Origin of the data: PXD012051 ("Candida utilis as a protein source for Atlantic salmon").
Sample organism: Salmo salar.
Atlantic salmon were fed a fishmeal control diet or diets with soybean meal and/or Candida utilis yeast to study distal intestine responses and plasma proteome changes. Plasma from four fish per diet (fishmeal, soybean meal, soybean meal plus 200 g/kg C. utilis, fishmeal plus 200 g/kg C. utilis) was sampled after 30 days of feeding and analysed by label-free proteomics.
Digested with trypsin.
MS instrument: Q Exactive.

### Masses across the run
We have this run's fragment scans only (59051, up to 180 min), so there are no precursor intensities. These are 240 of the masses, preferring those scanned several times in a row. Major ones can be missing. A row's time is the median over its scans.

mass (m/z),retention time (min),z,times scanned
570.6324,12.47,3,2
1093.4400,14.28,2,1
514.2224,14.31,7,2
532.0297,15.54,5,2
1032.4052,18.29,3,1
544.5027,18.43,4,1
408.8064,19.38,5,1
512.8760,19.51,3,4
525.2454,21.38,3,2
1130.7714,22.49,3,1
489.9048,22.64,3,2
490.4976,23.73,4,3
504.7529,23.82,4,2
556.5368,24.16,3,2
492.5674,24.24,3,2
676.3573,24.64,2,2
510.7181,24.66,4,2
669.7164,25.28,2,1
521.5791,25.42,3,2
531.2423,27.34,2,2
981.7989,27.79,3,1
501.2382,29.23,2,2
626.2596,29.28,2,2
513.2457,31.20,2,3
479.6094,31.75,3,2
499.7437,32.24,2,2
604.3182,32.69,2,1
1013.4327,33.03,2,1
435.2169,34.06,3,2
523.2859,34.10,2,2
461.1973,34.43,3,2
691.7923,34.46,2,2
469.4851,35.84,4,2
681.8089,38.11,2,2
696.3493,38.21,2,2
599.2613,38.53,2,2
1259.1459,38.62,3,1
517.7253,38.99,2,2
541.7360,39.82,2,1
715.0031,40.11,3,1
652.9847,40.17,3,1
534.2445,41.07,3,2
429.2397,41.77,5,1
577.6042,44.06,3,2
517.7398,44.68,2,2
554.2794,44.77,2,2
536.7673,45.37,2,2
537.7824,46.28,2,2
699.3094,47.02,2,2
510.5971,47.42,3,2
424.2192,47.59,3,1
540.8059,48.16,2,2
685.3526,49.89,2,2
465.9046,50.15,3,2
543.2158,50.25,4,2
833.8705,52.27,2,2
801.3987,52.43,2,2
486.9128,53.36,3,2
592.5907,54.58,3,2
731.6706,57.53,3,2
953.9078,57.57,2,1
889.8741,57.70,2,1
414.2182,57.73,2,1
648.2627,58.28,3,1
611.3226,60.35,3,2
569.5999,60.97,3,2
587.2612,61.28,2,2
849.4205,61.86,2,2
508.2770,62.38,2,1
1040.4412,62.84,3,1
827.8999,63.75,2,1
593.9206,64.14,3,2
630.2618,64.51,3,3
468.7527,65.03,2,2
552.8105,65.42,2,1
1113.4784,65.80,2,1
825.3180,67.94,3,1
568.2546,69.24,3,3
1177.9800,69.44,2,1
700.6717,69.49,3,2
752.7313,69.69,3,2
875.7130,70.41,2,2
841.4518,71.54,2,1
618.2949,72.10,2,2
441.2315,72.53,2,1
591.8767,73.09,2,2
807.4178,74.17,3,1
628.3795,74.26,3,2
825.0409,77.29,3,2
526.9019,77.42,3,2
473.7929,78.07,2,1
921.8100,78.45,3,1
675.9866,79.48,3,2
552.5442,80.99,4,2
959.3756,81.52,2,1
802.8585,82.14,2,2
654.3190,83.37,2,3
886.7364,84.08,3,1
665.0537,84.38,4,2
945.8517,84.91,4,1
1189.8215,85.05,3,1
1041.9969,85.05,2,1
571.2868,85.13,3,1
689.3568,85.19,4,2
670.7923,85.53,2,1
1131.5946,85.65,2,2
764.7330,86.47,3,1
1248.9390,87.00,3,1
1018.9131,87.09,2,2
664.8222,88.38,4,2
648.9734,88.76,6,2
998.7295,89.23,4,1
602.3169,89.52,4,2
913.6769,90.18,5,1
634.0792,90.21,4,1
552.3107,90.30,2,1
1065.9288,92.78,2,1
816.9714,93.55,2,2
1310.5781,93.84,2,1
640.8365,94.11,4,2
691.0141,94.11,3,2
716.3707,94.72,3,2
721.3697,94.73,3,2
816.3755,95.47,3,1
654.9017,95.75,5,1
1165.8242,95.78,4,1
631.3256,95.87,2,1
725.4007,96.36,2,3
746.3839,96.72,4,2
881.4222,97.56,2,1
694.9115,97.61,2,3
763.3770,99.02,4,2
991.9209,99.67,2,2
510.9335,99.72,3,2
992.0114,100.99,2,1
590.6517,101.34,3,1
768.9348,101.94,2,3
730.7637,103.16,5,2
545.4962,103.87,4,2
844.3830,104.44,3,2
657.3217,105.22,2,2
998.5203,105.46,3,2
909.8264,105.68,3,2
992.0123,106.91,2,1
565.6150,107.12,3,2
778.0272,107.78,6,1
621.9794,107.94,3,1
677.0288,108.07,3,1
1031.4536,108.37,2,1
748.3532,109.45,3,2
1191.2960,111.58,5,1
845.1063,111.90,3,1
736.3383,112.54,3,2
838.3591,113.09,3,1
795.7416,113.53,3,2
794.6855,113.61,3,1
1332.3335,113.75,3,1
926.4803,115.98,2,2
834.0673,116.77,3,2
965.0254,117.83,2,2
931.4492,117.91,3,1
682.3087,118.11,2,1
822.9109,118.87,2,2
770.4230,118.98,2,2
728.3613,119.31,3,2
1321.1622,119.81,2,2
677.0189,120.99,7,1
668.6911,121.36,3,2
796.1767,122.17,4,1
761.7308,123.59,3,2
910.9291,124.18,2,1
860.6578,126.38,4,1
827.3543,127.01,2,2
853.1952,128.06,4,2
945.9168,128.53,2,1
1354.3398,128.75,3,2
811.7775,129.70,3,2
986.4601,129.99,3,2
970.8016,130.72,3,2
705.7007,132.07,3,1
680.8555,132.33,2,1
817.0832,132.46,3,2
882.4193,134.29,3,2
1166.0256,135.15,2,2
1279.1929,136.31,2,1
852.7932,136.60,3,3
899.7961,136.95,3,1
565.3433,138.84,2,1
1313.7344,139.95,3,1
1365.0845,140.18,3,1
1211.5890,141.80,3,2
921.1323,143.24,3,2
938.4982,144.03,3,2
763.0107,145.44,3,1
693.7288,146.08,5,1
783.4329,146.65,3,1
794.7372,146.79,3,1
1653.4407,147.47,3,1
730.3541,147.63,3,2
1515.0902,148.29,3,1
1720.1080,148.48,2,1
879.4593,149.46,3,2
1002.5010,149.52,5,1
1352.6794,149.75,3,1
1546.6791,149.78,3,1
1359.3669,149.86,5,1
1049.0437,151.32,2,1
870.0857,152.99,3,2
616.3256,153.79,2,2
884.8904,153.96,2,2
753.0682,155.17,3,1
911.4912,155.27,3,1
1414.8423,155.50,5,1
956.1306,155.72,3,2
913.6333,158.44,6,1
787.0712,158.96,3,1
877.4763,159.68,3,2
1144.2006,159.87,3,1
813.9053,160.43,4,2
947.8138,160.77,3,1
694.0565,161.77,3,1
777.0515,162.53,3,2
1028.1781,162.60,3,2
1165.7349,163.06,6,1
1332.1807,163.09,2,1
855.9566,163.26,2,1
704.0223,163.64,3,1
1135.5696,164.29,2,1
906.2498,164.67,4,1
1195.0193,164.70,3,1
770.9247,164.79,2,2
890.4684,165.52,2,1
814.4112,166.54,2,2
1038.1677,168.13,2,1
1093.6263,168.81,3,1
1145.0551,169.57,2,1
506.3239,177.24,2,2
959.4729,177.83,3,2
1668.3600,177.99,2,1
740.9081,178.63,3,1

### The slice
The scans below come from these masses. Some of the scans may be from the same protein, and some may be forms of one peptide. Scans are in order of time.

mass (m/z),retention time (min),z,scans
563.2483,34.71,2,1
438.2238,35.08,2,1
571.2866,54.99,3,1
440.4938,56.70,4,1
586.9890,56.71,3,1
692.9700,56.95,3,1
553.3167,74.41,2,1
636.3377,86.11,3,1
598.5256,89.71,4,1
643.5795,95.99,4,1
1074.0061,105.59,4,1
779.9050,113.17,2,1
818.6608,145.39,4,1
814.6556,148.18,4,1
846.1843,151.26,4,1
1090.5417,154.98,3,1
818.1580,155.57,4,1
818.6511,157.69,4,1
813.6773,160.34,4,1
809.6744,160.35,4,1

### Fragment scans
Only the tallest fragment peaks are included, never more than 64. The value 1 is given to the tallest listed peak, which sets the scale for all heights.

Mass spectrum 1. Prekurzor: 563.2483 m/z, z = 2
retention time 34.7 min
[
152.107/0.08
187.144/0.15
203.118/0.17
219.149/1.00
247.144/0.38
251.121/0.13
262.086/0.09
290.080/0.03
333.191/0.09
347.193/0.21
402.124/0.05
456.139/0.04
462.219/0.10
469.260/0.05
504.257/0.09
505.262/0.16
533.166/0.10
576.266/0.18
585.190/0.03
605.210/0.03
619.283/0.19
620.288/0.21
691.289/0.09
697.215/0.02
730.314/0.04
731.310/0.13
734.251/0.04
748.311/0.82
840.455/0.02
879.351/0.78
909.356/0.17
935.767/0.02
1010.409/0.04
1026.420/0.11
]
Call: VFMGDNDAEK
Certainty: firm
Other candidates: -
Source protein: complement subcomponent C1r (c1r, A0ABM3DC40)
Matched peaks: a2 = 219.149, b2 = 247.144, y3 = 347.193, GDND internal = 402.124, y4 = 462.219, y5 = 576.266, y6 = 691.289, y7 = 748.311, y8 = 879.351, y9 = 1026.420

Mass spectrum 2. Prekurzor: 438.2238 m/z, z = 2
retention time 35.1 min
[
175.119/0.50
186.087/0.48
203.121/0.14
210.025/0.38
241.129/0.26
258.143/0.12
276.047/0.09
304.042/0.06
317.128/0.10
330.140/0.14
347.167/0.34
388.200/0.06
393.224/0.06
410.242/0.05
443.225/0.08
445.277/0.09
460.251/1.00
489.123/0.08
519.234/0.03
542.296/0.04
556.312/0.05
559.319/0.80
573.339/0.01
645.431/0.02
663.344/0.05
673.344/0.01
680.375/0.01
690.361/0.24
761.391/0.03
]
Call: GGAMVIGDR
Certainty: firm
Other candidates: -
Source protein: complement subcomponent C1r (c1r, A0ABM3DC40)
Matched peaks: y1 = 175.119, b3 = 186.087, b4 = 317.128, y3-17 = 330.140, y3 = 347.167, y4-17 = 443.225, y4 = 460.251, y5-17 = 542.296, y5 = 559.319, y6 = 690.361, y7 = 761.391

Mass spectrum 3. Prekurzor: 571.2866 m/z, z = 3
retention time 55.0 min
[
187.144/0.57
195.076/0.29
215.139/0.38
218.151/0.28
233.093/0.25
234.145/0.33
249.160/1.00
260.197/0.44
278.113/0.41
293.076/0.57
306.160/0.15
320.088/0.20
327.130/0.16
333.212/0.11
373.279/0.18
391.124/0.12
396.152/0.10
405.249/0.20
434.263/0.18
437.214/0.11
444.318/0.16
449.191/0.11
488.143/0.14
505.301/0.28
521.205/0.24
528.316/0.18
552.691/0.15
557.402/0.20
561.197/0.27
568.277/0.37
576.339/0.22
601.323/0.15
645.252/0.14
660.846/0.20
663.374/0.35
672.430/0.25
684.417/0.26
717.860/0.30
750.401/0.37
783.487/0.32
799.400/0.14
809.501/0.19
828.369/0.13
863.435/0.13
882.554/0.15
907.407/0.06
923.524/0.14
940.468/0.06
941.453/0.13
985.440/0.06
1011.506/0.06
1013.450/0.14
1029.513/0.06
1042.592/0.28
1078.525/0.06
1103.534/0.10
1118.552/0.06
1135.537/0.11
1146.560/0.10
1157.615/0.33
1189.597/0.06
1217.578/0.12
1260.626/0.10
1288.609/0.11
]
Call: NPDNANYNHDIALIK
Certainty: firm
Other candidates: -
Source protein: complement subcomponent C1r (c1r, A0ABM3DC40)
Matched peaks: y3(2+) = 187.144, b2-17 = 195.076, y2 = 260.197, b3 = 327.130, y3 = 373.279, y7(2+) = 405.249, HDIA internal = 437.214, y4 = 444.318, y5 = 557.402, y6 = 672.430, y14(2+) = 799.400, y8 = 923.524

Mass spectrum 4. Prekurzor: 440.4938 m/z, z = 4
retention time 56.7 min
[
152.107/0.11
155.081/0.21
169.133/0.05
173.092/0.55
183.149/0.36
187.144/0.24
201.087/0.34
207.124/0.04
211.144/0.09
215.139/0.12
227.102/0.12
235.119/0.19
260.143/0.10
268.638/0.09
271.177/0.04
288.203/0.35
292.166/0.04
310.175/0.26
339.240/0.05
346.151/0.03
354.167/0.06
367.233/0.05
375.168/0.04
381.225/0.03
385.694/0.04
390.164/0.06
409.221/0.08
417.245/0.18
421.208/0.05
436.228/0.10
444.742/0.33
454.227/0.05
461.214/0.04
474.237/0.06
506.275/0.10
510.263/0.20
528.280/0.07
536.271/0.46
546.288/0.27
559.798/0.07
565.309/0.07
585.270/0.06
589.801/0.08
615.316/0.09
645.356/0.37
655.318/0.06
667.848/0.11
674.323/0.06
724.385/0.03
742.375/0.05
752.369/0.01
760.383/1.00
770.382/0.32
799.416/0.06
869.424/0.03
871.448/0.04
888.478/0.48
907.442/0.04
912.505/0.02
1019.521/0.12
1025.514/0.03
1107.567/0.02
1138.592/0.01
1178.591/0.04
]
Call: LTPLGVASLHPHPEYK
Certainty: firm
Other candidates: -
Source protein: complement subcomponent C1r (c1r, A0ABM3DC40)
Matched peaks: a2 = 187.144, b2 = 215.139, y4(2+) = 268.638, y2-18 = 292.166, y2 = 310.175, PLGV internal = 367.233, y6(2+) = 385.694, PEY internal = 390.164, ASLH internal = 409.221, y3-18 = 421.208, y7(2+) = 454.227, PHPE internal = 461.214, y4 = 536.271, y10(2+) = 589.801, y5-18 = 655.318, y12(2+) = 667.848, y13(2+) = 724.385, y6-18 = 752.369, y6 = 770.382, y7 = 907.442, y9 = 1107.567, y10 = 1178.591
Likely also present: AEVMKDVEELR (3+), giving b2 = 201.087, y2 = 288.203, y3 = 417.245, y4 = 546.288, y5 = 645.356, y6 = 760.383, y7 = 888.478, y8 = 1019.521

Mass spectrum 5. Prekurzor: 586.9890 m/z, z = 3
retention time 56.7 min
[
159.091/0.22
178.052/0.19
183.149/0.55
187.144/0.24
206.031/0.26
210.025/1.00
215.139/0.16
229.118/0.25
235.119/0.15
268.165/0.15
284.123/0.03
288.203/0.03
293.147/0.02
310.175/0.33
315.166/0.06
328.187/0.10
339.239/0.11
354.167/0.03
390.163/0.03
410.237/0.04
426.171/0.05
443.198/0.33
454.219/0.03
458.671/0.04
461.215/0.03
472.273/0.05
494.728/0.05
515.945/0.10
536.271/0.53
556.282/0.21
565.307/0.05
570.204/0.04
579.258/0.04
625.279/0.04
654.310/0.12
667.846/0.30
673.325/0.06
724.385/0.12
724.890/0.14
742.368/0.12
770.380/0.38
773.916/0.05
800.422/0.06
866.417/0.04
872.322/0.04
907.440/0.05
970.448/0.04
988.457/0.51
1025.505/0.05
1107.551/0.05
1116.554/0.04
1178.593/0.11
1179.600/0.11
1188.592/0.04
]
Same neutral mass as scan 4, at another charge and at about the same time. The peaks in common include that scan's y4, y6, y7, y7(2+), y9, y10, y12(2+) and y13(2+).
Call: LTPLGVASLHPHPEYK
Certainty: firm
Other candidates: -
Source protein: complement subcomponent C1r (c1r, A0ABM3DC40)
Matched peaks: a2 = 187.144, b2 = 215.139, PLG internal = 268.165, y2-17 = 293.147, y2 = 310.175, GVAS internal = 315.166, PEY internal = 390.163, y7(2+) = 454.219, PHPE internal = 461.215, y4 = 536.271, y12(2+) = 667.846, y5 = 673.325, y13(2+) = 724.385, y13(2+) 13C = 724.890, y6 = 770.380, y7 = 907.440, y9 = 1107.551, y10 = 1178.593, y10 13C = 1179.600

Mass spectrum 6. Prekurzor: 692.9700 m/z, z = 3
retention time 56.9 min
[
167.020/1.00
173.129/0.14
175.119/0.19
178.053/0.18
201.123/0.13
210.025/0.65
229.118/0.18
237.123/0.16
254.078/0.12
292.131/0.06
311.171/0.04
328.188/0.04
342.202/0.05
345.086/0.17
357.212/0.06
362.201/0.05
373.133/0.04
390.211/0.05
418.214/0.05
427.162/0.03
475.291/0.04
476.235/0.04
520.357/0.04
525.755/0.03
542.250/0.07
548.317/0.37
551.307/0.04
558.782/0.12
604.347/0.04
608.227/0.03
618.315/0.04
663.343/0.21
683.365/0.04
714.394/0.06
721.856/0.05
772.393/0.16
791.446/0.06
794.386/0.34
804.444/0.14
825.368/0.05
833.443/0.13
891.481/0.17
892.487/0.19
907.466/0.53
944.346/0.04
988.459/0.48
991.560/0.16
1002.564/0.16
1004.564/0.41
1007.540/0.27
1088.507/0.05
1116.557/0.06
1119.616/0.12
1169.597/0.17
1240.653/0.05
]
Call: DSC(+57.02)TGDSGGAYVLMDGSTKR
Certainty: good
Other candidates: -
Source protein: complement subcomponent C1r (c1r, A0ABM3DC40)
Matched peaks: y1 = 175.119, GAY internal = 292.131, b3-18 = 345.086, y5 = 548.317, y6 = 663.343, y7 = 794.386, y8 = 907.466, y10 = 1169.597, y11 = 1240.653

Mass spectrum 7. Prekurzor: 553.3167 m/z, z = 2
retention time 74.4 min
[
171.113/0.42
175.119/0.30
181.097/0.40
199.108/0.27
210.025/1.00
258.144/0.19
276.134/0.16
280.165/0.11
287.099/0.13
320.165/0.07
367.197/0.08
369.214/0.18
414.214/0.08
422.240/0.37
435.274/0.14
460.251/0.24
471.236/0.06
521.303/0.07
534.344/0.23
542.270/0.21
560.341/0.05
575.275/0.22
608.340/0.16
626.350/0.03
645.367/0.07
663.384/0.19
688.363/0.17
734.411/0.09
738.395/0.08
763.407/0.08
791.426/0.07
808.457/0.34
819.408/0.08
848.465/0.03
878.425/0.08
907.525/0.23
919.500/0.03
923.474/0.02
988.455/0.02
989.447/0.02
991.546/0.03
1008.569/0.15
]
Call: PTVSLSVFQK
Certainty: firm
Other candidates: -
Source protein: complement subcomponent C1r (c1r, A0ABM3DC40)
Matched peaks: a2 = 171.113, b2-18 = 181.097, b2 = 199.108, y2-17 = 258.144, FQ internal = 276.134, b3-18 = 280.165, b4-18 = 367.197, y3 = 422.240, y4 = 521.303, y5 = 608.340, y7-17 = 791.426, y7 = 808.457, y8 = 907.525, y9-17 = 991.546, y9 = 1008.569

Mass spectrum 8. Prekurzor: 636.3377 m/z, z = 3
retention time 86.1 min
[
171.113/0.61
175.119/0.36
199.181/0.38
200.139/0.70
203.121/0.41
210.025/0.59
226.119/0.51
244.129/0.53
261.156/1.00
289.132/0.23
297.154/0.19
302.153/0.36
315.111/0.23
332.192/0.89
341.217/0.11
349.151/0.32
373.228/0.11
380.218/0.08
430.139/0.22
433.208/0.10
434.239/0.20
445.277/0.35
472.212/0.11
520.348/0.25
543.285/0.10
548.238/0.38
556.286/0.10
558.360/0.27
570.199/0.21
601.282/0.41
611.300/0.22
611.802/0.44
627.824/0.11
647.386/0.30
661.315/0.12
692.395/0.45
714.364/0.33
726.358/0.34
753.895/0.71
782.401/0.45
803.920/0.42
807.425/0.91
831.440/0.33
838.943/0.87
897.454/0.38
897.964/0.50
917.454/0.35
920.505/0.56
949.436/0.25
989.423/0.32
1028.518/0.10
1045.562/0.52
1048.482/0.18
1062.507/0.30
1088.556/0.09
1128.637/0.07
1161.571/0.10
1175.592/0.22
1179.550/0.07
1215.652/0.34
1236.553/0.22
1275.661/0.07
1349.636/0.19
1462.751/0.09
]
Call: IGMVSGFGIKEDDIIANK
Certainty: firm
Other candidates: -
Source protein: complement subcomponent C1r (c1r, A0ABM3DC40)
Matched peaks: b2 = 171.113, y2-17 = 244.129, y2 = 261.156, b3 = 302.153, y3 = 332.192, SGFG internal = 349.151, y4 = 445.277, y5 = 558.360, y14(2+) = 753.895, y17(2+) = 897.454, y8 = 917.454, y9-17 = 1028.518, y9 = 1045.562, y11 = 1215.652, b13 = 1349.636

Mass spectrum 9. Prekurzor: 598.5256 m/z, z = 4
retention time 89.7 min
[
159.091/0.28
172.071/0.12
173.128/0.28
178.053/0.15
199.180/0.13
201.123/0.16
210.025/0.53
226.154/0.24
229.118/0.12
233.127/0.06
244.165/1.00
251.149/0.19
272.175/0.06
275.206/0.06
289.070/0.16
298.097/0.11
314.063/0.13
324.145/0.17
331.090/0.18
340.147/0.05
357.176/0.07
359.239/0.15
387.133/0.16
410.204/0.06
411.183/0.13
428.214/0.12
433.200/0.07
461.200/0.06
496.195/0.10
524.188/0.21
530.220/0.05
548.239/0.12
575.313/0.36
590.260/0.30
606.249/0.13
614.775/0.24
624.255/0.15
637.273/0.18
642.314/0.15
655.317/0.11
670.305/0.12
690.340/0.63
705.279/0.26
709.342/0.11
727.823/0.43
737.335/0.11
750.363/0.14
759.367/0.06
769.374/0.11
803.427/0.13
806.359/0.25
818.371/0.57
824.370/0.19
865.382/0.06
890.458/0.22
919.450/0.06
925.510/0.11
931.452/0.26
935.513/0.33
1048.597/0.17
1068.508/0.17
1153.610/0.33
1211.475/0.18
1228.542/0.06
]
Call: N(+0.98)GQWHLSLPEC(+57.02)HIIDC(+57.02)GEPK
Certainty: fair
Other candidates: NGQ(+0.98)WHLSLPEC(+57.02)HIIDC(+57.02)GEPK (speculative)
The peaks do not settle the modification site.
Source protein: complement subcomponent C1r (c1r, A0ABM3DC40)
Matched peaks for the first candidate: Imm-W = 159.091, y2-18 = 226.154, y2 = 244.165, PEC(+57.02) internal = 387.133, C(+57.02)HI internal = 411.183, PEC(+57.02)H internal = 524.188, y5 = 590.260, y10(2+) = 614.775, b5 = 624.255, PEC(+57.02)HI internal = 637.273, y6 = 705.279, a6 = 709.342, y12(2+) = 727.823, b6 = 737.335, PEC(+57.02)HII internal = 750.363, b7-18 = 806.359, y7 = 818.371, b7 = 824.370, b8-18 = 919.450, y8 = 931.452, y9 = 1068.508, y10 = 1228.542

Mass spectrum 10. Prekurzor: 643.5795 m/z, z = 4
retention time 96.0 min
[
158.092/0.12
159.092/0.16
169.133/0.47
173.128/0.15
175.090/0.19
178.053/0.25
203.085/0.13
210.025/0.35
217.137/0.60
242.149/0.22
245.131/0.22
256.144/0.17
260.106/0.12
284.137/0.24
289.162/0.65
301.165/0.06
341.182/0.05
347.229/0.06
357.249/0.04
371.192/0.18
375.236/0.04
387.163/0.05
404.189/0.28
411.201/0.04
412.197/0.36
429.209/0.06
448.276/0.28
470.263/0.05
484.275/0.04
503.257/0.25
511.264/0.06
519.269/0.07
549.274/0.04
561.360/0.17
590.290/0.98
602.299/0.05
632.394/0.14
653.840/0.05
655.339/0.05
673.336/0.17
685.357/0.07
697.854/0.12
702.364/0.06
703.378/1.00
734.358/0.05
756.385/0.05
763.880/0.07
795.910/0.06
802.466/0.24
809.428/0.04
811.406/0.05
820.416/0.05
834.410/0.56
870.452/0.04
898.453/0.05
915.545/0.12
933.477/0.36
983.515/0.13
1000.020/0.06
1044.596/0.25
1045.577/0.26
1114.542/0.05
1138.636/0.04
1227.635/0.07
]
Call: IMGGDKAPDKTIPWQVMLSVDGGR
Certainty: firm
Other candidates: -
Source protein: complement subcomponent C1r (c1r, A0ABM3DC40)
Matched peaks: y1-17 = 158.092, Imm-W = 159.092, a2 = 217.137, b2 = 245.131, PW-28 internal = 256.144, PW internal = 284.137, y3 = 289.162, PDK internal = 341.182, y4-17 = 387.163, y4 = 404.189, PWQ internal = 412.197, y5 = 503.257, PWQV internal = 511.264, b11-17(2+) = 549.274, y6 = 590.290, b6 = 602.299, b13-18(2+) = 653.840, b7 = 673.336, y7-18 = 685.357, y7 = 703.378, b15-17(2+) = 811.406, y8 = 834.410, y9 = 933.477, b11 = 1114.542, b12 = 1227.635

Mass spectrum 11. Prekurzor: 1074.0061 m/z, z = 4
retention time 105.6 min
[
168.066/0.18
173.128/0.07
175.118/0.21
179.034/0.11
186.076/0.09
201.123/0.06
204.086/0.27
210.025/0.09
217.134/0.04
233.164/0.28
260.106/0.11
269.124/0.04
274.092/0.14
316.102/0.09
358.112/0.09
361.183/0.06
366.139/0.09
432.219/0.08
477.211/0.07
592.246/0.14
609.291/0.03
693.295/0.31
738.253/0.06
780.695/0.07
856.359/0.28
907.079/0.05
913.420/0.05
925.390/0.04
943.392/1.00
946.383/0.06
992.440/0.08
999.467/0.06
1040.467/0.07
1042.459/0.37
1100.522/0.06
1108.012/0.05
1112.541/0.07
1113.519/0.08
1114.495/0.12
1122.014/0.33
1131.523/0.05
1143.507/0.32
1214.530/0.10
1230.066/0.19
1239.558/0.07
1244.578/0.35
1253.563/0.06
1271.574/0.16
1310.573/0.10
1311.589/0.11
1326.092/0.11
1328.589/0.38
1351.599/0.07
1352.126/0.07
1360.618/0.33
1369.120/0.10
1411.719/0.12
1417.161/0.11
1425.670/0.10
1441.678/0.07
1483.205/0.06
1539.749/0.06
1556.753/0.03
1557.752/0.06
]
Call: FISGSQNQHLSVIQYHC(+57.02)NEPFYSLLGGATVSYTC(+57.02)AADR isolated at M+2
Certainty: firm
Other candidates: -
Source protein: complement subcomponent C1r (c1r, A0ABM3DC40)
Matched peaks: IS-28 internal = 173.128, y1 = 175.118, IS internal = 201.123, a2 = 233.164, y3 = 361.183, y4 = 432.219, y5 = 592.246, y6 = 693.295, b20(3+) = 780.695, y7 = 856.359, y8-18 = 925.390, y8 = 943.392, b9 = 999.467, y9 = 1042.459, b10 = 1112.541, b19(2+) = 1122.014, y10 = 1143.507, y11 = 1214.530, y12-18 = 1253.563, y12 = 1271.574, y13-18 = 1310.573, y13 = 1328.589, b23-17(2+) = 1360.618, b23(2+) = 1369.120, b13 = 1411.719, b24-17(2+) = 1417.161, b24(2+) = 1425.670, y14 = 1441.678

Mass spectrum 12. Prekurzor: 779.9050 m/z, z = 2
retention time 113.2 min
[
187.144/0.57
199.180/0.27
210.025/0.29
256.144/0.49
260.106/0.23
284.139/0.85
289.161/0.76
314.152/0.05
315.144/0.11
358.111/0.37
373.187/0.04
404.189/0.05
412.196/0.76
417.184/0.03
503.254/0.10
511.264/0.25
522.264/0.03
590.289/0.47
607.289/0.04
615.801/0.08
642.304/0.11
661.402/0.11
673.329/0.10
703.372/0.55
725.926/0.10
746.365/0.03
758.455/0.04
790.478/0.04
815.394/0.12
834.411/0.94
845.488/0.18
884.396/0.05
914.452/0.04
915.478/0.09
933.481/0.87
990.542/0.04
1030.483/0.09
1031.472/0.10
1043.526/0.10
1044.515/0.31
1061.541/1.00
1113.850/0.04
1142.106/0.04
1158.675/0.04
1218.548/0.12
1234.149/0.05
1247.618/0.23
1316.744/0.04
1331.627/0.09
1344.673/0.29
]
Relative to scan 10, this peptide measures about 1012.49 Da lighter. Recurring here: scan 10's y3, y4, y5, y6, y7, y8 and y9.
Call: TIPWQVMLSVDGGR
Certainty: firm
Other candidates: -
Source protein: complement subcomponent C1r (c1r, A0ABM3DC40)
Matched peaks: a2 = 187.144, PW-28 internal = 256.144, PW internal = 284.139, y3 = 289.161, WQ internal = 315.144, y4 = 404.189, PWQ internal = 412.196, y5 = 503.254, PWQV internal = 511.264, y10-18(2+) = 522.264, y6 = 590.289, y11-17(2+) = 615.801, PWQVM internal = 642.304, y7 = 703.372, y8 = 834.411, y9-18 = 915.478, y9 = 933.481, y10-18 = 1043.526, y10-17 = 1044.515, y10 = 1061.541, y11 = 1247.618, y12 = 1344.673

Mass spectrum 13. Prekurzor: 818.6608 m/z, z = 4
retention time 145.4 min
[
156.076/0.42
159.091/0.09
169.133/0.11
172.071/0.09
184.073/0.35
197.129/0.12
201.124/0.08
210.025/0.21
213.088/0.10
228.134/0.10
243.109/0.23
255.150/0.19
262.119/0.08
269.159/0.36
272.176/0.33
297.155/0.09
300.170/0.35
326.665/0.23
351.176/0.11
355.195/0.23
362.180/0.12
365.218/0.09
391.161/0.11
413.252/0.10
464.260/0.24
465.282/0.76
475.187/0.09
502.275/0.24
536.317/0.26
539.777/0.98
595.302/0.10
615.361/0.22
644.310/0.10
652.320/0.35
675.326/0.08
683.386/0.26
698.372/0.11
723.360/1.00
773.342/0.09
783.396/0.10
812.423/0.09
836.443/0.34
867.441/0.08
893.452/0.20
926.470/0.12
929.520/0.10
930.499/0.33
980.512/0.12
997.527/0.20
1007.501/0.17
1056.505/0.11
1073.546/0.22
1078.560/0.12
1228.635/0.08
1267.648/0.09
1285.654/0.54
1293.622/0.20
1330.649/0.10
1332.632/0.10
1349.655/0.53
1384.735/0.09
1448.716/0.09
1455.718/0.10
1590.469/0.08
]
Call: HGGVIMGAIGNAVGLM(+15.99)DDLVGGM(+15.99)SGLSDLHAFK
Certainty: good
Other candidates: -
Source protein: Hemoglobin subunit alpha (hba, P11251) (or a close relative)
Matched peaks: AVG internal = 228.134, GNA internal = 243.109, b7(2+) = 326.665, b4 = 351.176, b8(2+) = 362.180, y3 = 365.218, b5 = 464.260, y4 = 502.275, b12(2+) = 539.777, b6 = 595.302, y5 = 615.361, b7 = 652.320, b8 = 723.360, b9 = 836.443, b10 = 893.452, y8 = 930.499, b11 = 1007.501, b12 = 1078.560, y27-17(2+) = 1330.649

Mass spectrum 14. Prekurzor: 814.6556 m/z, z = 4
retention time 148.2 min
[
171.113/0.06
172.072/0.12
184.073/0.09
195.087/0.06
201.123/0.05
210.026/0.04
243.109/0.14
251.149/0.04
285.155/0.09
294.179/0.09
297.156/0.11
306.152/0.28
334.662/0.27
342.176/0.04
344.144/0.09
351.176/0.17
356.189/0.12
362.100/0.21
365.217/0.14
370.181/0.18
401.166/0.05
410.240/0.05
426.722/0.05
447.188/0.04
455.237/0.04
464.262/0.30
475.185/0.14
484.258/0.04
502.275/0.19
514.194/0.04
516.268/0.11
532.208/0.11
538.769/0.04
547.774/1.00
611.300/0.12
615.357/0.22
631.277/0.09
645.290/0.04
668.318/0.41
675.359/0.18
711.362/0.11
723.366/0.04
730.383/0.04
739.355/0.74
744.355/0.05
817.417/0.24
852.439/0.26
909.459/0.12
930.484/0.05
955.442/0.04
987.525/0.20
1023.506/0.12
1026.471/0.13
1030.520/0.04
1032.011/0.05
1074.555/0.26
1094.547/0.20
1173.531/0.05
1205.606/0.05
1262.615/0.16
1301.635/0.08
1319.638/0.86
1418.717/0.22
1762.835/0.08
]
Against scan 13, this peptide measures about 16.02 Da lighter. The peaks in common include scan 13's b4, b5, y3, y4 and y5.
Call: HGGVIM(+15.99)GAIGNAVGLMDDLVGGMSGLSDLHAFK
Certainty: firm
Other candidates: -
Source protein: Hemoglobin subunit alpha (hba, P11251) (or a close relative)
Matched peaks: IG internal = 171.113, GN internal = 172.072, b2 = 195.087, LS internal = 201.123, GNA internal = 243.109, LH internal = 251.149, IGN internal = 285.155, y2 = 294.179, b6(2+) = 306.152, b7(2+) = 334.662, GNAV internal = 342.176, DDL internal = 344.144, b4 = 351.176, MDD internal = 362.100, y3 = 365.217, b8(2+) = 370.181, b9(2+) = 426.722, b10(2+) = 455.237, b5 = 464.262, LMDD internal = 475.185, y4 = 502.275, b12-18(2+) = 538.769, b12(2+) = 547.774, b6 = 611.300, y5 = 615.357, b7 = 668.318, b8-64 = 675.359, a8 = 711.362, y6 = 730.383, b8 = 739.355, y7 = 817.417, b9 = 852.439, b10 = 909.459, y9 = 987.525, b11 = 1023.506, y20(2+) = 1032.011, y10 = 1074.555, b12 = 1094.547, y11 = 1205.606, y12 = 1262.615, y13-18 = 1301.635, y13 = 1319.638, y14 = 1418.717

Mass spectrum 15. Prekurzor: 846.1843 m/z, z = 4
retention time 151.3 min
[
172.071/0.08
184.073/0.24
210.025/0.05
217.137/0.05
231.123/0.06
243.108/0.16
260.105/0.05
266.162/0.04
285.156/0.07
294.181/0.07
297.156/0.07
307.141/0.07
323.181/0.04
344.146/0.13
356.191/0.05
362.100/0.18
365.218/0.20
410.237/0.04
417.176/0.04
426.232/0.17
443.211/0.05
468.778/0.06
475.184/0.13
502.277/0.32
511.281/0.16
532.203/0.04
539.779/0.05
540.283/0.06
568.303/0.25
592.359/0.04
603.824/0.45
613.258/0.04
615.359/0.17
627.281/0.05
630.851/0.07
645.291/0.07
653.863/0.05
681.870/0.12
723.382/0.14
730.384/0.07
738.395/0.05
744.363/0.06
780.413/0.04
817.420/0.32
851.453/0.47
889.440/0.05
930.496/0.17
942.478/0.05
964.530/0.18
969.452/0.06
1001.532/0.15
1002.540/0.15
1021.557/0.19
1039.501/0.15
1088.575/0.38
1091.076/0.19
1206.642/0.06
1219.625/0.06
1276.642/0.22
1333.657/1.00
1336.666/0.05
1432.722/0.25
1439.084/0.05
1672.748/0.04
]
Call: KHGGVIMGAIGNAVGLMDDLVGGMSALSDLHAFK
Certainty: firm
Other candidates: -
Source protein: a variant or close relative of Hemoglobin subunit alpha (hba, P11251)
Matched peaks: GN internal = 172.071, GNA internal = 243.108, MGA internal = 260.105, b2 = 266.162, IGN internal = 285.156, y2 = 294.181, b3 = 323.181, DDL internal = 344.146, AIGN internal = 356.191, MDD internal = 362.100, y3 = 365.218, GLMD internal = 417.176, b9(2+) = 426.232, DDLV internal = 443.211, LMDD internal = 475.184, y4 = 502.277, b11(2+) = 511.281, b12(2+) = 568.303, b6 = 592.359, b13(2+) = 603.824, y5 = 615.359, b15(2+) = 681.870, y6 = 730.384, b8 = 780.413, y7 = 817.420, b9 = 851.453, y8 = 930.496, b10 = 964.530, y9 = 1001.532, y9 13C = 1002.540, b11 = 1021.557, y10 = 1088.575, b13 = 1206.642, y11 = 1219.625, y12 = 1276.642, y13 = 1333.657, y14 = 1432.722

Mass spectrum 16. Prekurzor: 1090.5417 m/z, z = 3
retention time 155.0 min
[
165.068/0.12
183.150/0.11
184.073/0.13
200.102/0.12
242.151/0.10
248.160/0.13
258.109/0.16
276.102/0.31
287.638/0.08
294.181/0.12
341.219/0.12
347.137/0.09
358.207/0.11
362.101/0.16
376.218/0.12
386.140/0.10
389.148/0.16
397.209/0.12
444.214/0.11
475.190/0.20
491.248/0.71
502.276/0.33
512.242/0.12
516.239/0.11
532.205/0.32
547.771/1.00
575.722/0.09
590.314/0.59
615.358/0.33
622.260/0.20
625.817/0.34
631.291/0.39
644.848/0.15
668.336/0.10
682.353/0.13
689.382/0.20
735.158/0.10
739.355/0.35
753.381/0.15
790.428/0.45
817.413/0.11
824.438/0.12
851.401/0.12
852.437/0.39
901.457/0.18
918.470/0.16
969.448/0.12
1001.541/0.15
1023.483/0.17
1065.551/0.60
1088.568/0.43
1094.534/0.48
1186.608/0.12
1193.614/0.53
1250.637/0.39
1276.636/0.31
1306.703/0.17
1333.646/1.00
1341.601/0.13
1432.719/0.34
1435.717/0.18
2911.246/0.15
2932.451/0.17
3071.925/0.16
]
Relative to scan 15, the neutral mass is about 112.10 Da lighter. The peaks in common include that scan's y4, y5, y7, y9, y10, y12, y13 and y14. Shifted by that mass, divided by the ion's charge: that scan's b9 to 739.355 (b8 here), b10 to 852.437 (b9 here), b13 to 1094.534 (b12 here), b13(2+) to 547.771 (b12(2+) here), b15(2+) to 625.817 (b14(2+) here).
Call: HGGVIM(+15.99)GAIGNAVGLMDDLVGGMSALSDLHAFK
Certainty: good
Other candidates: -
Source protein: a variant or close relative of Hemoglobin subunit alpha (hba, P11251)
Matched peaks: GAI internal = 242.151, M(+15.99)GA internal = 276.102, y2 = 294.181, AVGL internal = 341.219, GMSA internal = 347.137, MDD internal = 362.101, y4 = 502.276, b12(2+) = 547.771, y5 = 615.358, b14(2+) = 625.817, b15(2+) = 682.353, b8 = 739.355, y7 = 817.413, a9 = 824.438, b9 = 852.437, y9 = 1001.541, y10 = 1088.568, b12 = 1094.534, b13 = 1193.614, b14 = 1250.637, y12 = 1276.636, y13 = 1333.646, y14 = 1432.719

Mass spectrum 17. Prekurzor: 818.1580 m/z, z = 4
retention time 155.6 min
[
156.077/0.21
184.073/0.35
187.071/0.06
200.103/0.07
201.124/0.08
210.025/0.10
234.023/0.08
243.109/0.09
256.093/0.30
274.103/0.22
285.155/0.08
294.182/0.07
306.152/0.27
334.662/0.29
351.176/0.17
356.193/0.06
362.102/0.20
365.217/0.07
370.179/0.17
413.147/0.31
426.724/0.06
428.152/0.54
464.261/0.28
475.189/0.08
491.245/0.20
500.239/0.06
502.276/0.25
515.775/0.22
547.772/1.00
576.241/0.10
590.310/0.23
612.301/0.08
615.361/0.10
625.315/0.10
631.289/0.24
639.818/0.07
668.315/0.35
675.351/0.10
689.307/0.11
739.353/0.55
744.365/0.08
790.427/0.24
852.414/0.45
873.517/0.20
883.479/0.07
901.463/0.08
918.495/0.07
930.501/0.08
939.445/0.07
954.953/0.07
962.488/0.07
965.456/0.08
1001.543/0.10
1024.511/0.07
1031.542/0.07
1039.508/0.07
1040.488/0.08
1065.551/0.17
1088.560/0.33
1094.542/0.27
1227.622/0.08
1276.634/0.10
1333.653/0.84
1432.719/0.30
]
Same neutral mass as scan 16, in a different charge state. Shared peaks include scan 16's y2, y4, y5, y9, y10, y12, y13 and y14.
Call: HGGVIM(+15.99)GAIGNAVGLMDDLVGGMSALSDLHAFK
Certainty: firm
Other candidates: -
Source protein: a variant or close relative of Hemoglobin subunit alpha (hba, P11251)
Matched peaks: LS internal = 201.124, GNA internal = 243.109, IGN internal = 285.155, y2 = 294.182, b6(2+) = 306.152, b7(2+) = 334.662, b4 = 351.176, AIGN internal = 356.193, MDD internal = 362.102, y3 = 365.217, b8(2+) = 370.179, b9(2+) = 426.724, b5 = 464.261, y4 = 502.276, b12(2+) = 547.772, y5 = 615.361, b7 = 668.315, b8-64 = 675.351, b8 = 739.353, y8 = 930.501, y9 = 1001.543, y10 = 1088.560, b12 = 1094.542, y12 = 1276.634, y13 = 1333.653, y14 = 1432.719

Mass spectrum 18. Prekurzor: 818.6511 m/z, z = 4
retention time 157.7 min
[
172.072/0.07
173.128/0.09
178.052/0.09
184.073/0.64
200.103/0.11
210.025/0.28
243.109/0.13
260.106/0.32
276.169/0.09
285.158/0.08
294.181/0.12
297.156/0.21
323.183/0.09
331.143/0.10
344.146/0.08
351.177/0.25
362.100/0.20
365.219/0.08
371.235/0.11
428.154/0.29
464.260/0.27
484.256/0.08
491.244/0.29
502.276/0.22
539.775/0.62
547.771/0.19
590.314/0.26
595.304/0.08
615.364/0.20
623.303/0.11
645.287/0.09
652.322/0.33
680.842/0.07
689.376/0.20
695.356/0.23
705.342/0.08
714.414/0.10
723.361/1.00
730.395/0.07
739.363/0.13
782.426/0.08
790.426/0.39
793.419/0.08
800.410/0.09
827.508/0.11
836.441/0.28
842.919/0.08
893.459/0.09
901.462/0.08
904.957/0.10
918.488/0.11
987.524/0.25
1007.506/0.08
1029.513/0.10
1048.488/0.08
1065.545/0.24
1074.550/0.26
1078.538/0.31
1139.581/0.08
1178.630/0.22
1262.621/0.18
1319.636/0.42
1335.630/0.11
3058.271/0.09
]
Same precursor as scan 13, but 12 min later. Shared peaks include scan 13's b9, b10, b11, b12, b12(2+), y3, y4 and y5.
Call: HGGVIMGAIGNAVGLM(+15.99)DDLVGGM(+15.99)SGLSDLHAFK
Certainty: firm
Other candidates: -
Source protein: Hemoglobin subunit alpha (hba, P11251) (or a close relative)
Matched peaks: GN internal = 172.072, GNA internal = 243.109, MGA internal = 260.106, y2-18 = 276.169, IGN internal = 285.158, y2 = 294.181, a4 = 323.183, DDL internal = 344.146, b4 = 351.177, y3 = 365.219, b5 = 464.260, y4 = 502.276, b12(2+) = 539.775, b6 = 595.304, y5 = 615.364, b7 = 652.322, b8-18 = 705.342, b8 = 723.361, y6 = 730.395, b16-17(2+) = 739.363, b9 = 836.441, b10 = 893.459, y9 = 987.524, b11 = 1007.506, y10 = 1074.550, b12 = 1078.538, y13 = 1335.630

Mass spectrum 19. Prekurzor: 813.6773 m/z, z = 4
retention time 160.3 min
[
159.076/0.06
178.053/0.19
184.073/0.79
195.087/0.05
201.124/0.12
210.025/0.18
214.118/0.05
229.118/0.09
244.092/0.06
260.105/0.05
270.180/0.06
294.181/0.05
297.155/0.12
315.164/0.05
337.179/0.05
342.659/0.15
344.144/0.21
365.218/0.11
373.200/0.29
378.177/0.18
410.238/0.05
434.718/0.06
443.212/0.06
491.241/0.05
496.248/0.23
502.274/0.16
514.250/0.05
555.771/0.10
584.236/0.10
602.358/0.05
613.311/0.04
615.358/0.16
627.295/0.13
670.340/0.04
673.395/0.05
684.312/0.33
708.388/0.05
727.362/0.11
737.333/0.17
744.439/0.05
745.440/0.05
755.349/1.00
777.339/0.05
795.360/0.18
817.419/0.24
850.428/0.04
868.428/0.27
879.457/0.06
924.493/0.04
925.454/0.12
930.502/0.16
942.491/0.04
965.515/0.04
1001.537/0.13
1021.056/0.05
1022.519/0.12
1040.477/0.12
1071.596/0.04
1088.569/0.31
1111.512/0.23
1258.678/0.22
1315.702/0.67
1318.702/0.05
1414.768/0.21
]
Call: HGSTIM(+15.99)GAIGNAVGVIDDLVGGLSALSDLHAFK
Certainty: good
Other candidates: -
Source protein: a variant or close relative of Hemoglobin subunit alpha (hba, P11251)
Matched peaks: b2 = 195.087, VGG internal = 214.118, GVI internal = 270.180, y2 = 294.181, GGLS internal = 315.164, IDD internal = 344.144, y3 = 365.218, VIDD internal = 443.212, b5 = 496.248, y4 = 502.274, b13(2+) = 613.311, y5 = 615.358, y7 = 817.419, y17(2+) = 879.457, y8 = 930.502, y9 = 1001.537, y10 = 1088.569, y12 = 1258.678, y13 = 1315.702, y14 = 1414.768

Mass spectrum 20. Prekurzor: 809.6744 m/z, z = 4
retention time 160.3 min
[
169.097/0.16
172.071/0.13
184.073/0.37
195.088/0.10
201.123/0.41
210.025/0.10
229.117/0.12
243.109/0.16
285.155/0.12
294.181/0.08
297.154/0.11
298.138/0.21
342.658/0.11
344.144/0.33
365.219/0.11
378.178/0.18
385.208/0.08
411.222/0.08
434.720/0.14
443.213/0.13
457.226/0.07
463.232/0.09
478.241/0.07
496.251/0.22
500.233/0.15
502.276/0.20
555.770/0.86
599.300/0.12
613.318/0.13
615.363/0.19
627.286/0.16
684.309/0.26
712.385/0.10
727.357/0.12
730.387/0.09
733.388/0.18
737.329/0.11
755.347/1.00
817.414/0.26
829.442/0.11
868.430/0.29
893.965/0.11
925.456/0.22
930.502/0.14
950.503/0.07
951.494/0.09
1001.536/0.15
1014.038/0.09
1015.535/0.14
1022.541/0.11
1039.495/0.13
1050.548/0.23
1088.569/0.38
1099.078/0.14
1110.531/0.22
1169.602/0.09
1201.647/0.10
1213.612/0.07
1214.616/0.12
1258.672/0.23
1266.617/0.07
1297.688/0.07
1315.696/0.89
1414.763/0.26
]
Compared with scan 19, the neutral mass is about 16.01 Da lighter. Shared peaks include scan 19's y5, y7, y8, y9, y10, y12, y13 and y14.
Call: HGSTIMGAIGNAVGVIDDLVGGLSALSDLHAFK
Certainty: firm
Other candidates: -
Source protein: a variant or close relative of Hemoglobin subunit alpha (hba, P11251)
Matched peaks: GN internal = 172.071, b2 = 195.088, LS internal = 201.123, ID internal = 229.117, GNA internal = 243.109, IGN internal = 285.155, y2 = 294.181, b7(2+) = 342.658, IDD internal = 344.144, y3 = 365.219, b8(2+) = 378.178, GVID internal = 385.208, b9(2+) = 434.720, VIDD internal = 443.213, IDDL internal = 457.226, b10(2+) = 463.232, b5-18 = 478.241, b5 = 496.251, y4 = 502.276, b12(2+) = 555.770, y5 = 615.363, b6 = 627.286, b7 = 684.309, y6-18 = 712.385, a8 = 727.357, y6 = 730.387, b8-18 = 737.329, b8 = 755.347, y7 = 817.414, b9 = 868.430, b10 = 925.456, y8 = 930.502, y9 = 1001.536, y20(2+) = 1014.038, b11 = 1039.495, y10 = 1088.569, y22(2+) = 1099.078, b12 = 1110.531, y11 = 1201.647, y12 = 1258.672, b14 = 1266.617, y13-18 = 1297.688, y13 = 1315.696, y14 = 1414.763

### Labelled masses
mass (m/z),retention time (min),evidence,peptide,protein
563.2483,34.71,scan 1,VFMGDNDAEK,c1r
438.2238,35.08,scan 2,GGAMVIGDR,c1r
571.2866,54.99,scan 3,NPDNANYNHDIALIK,c1r
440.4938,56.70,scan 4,LTPLGVASLHPHPEYK,c1r
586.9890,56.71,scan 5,LTPLGVASLHPHPEYK,c1r
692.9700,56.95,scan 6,DSC(+57.02)TGDSGGAYVLMDGSTKR,c1r
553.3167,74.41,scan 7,PTVSLSVFQK,c1r
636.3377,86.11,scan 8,IGMVSGFGIKEDDIIANK,c1r
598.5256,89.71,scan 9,N(+0.98)GQWHLSLPEC(+57.02)HIIDC(+57.02)GEPK (site uncertain),c1r
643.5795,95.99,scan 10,IMGGDKAPDKTIPWQVMLSVDGGR,c1r
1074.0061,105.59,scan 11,FISGSQNQHLSVIQYHC(+57.02)NEPFYSLLGGATVSYTC(+57.02)AADR isolated at M+2,c1r
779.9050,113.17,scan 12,TIPWQVMLSVDGGR,c1r
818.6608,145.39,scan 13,HGGVIMGAIGNAVGLM(+15.99)DDLVGGM(+15.99)SGLSDLHAFK,hba (or a close relative)
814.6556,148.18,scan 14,HGGVIM(+15.99)GAIGNAVGLMDDLVGGMSGLSDLHAFK,hba (or a close relative)
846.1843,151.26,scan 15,KHGGVIMGAIGNAVGLMDDLVGGMSALSDLHAFK,a variant or close relative of hba
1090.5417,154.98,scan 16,HGGVIM(+15.99)GAIGNAVGLMDDLVGGMSALSDLHAFK,a variant or close relative of hba
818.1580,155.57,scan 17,HGGVIM(+15.99)GAIGNAVGLMDDLVGGMSALSDLHAFK,a variant or close relative of hba
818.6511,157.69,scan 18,HGGVIMGAIGNAVGLM(+15.99)DDLVGGM(+15.99)SGLSDLHAFK,hba (or a close relative)
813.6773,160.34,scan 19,HGSTIM(+15.99)GAIGNAVGVIDDLVGGLSALSDLHAFK,a variant or close relative of hba
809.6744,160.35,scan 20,HGSTIMGAIGNAVGVIDDLVGGLSALSDLHAFK,a variant or close relative of hba

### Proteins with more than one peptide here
- Scans 1, 2, 3, 4, 5, 6, 7, 8, 9, 10, 11 and 12: 11 peptides of complement subcomponent C1r (c1r, A0ABM3DC40). These scans cover residues 361-380, 389-426, 447-489, 512-521, 525-555, 583-600 and 648-667 of its 707 residues.
- Scans 13, 14, 15, 16, 17, 18, 19 and 20: 4 peptides of Hemoglobin subunit alpha (hba, P11251) or of its close relatives.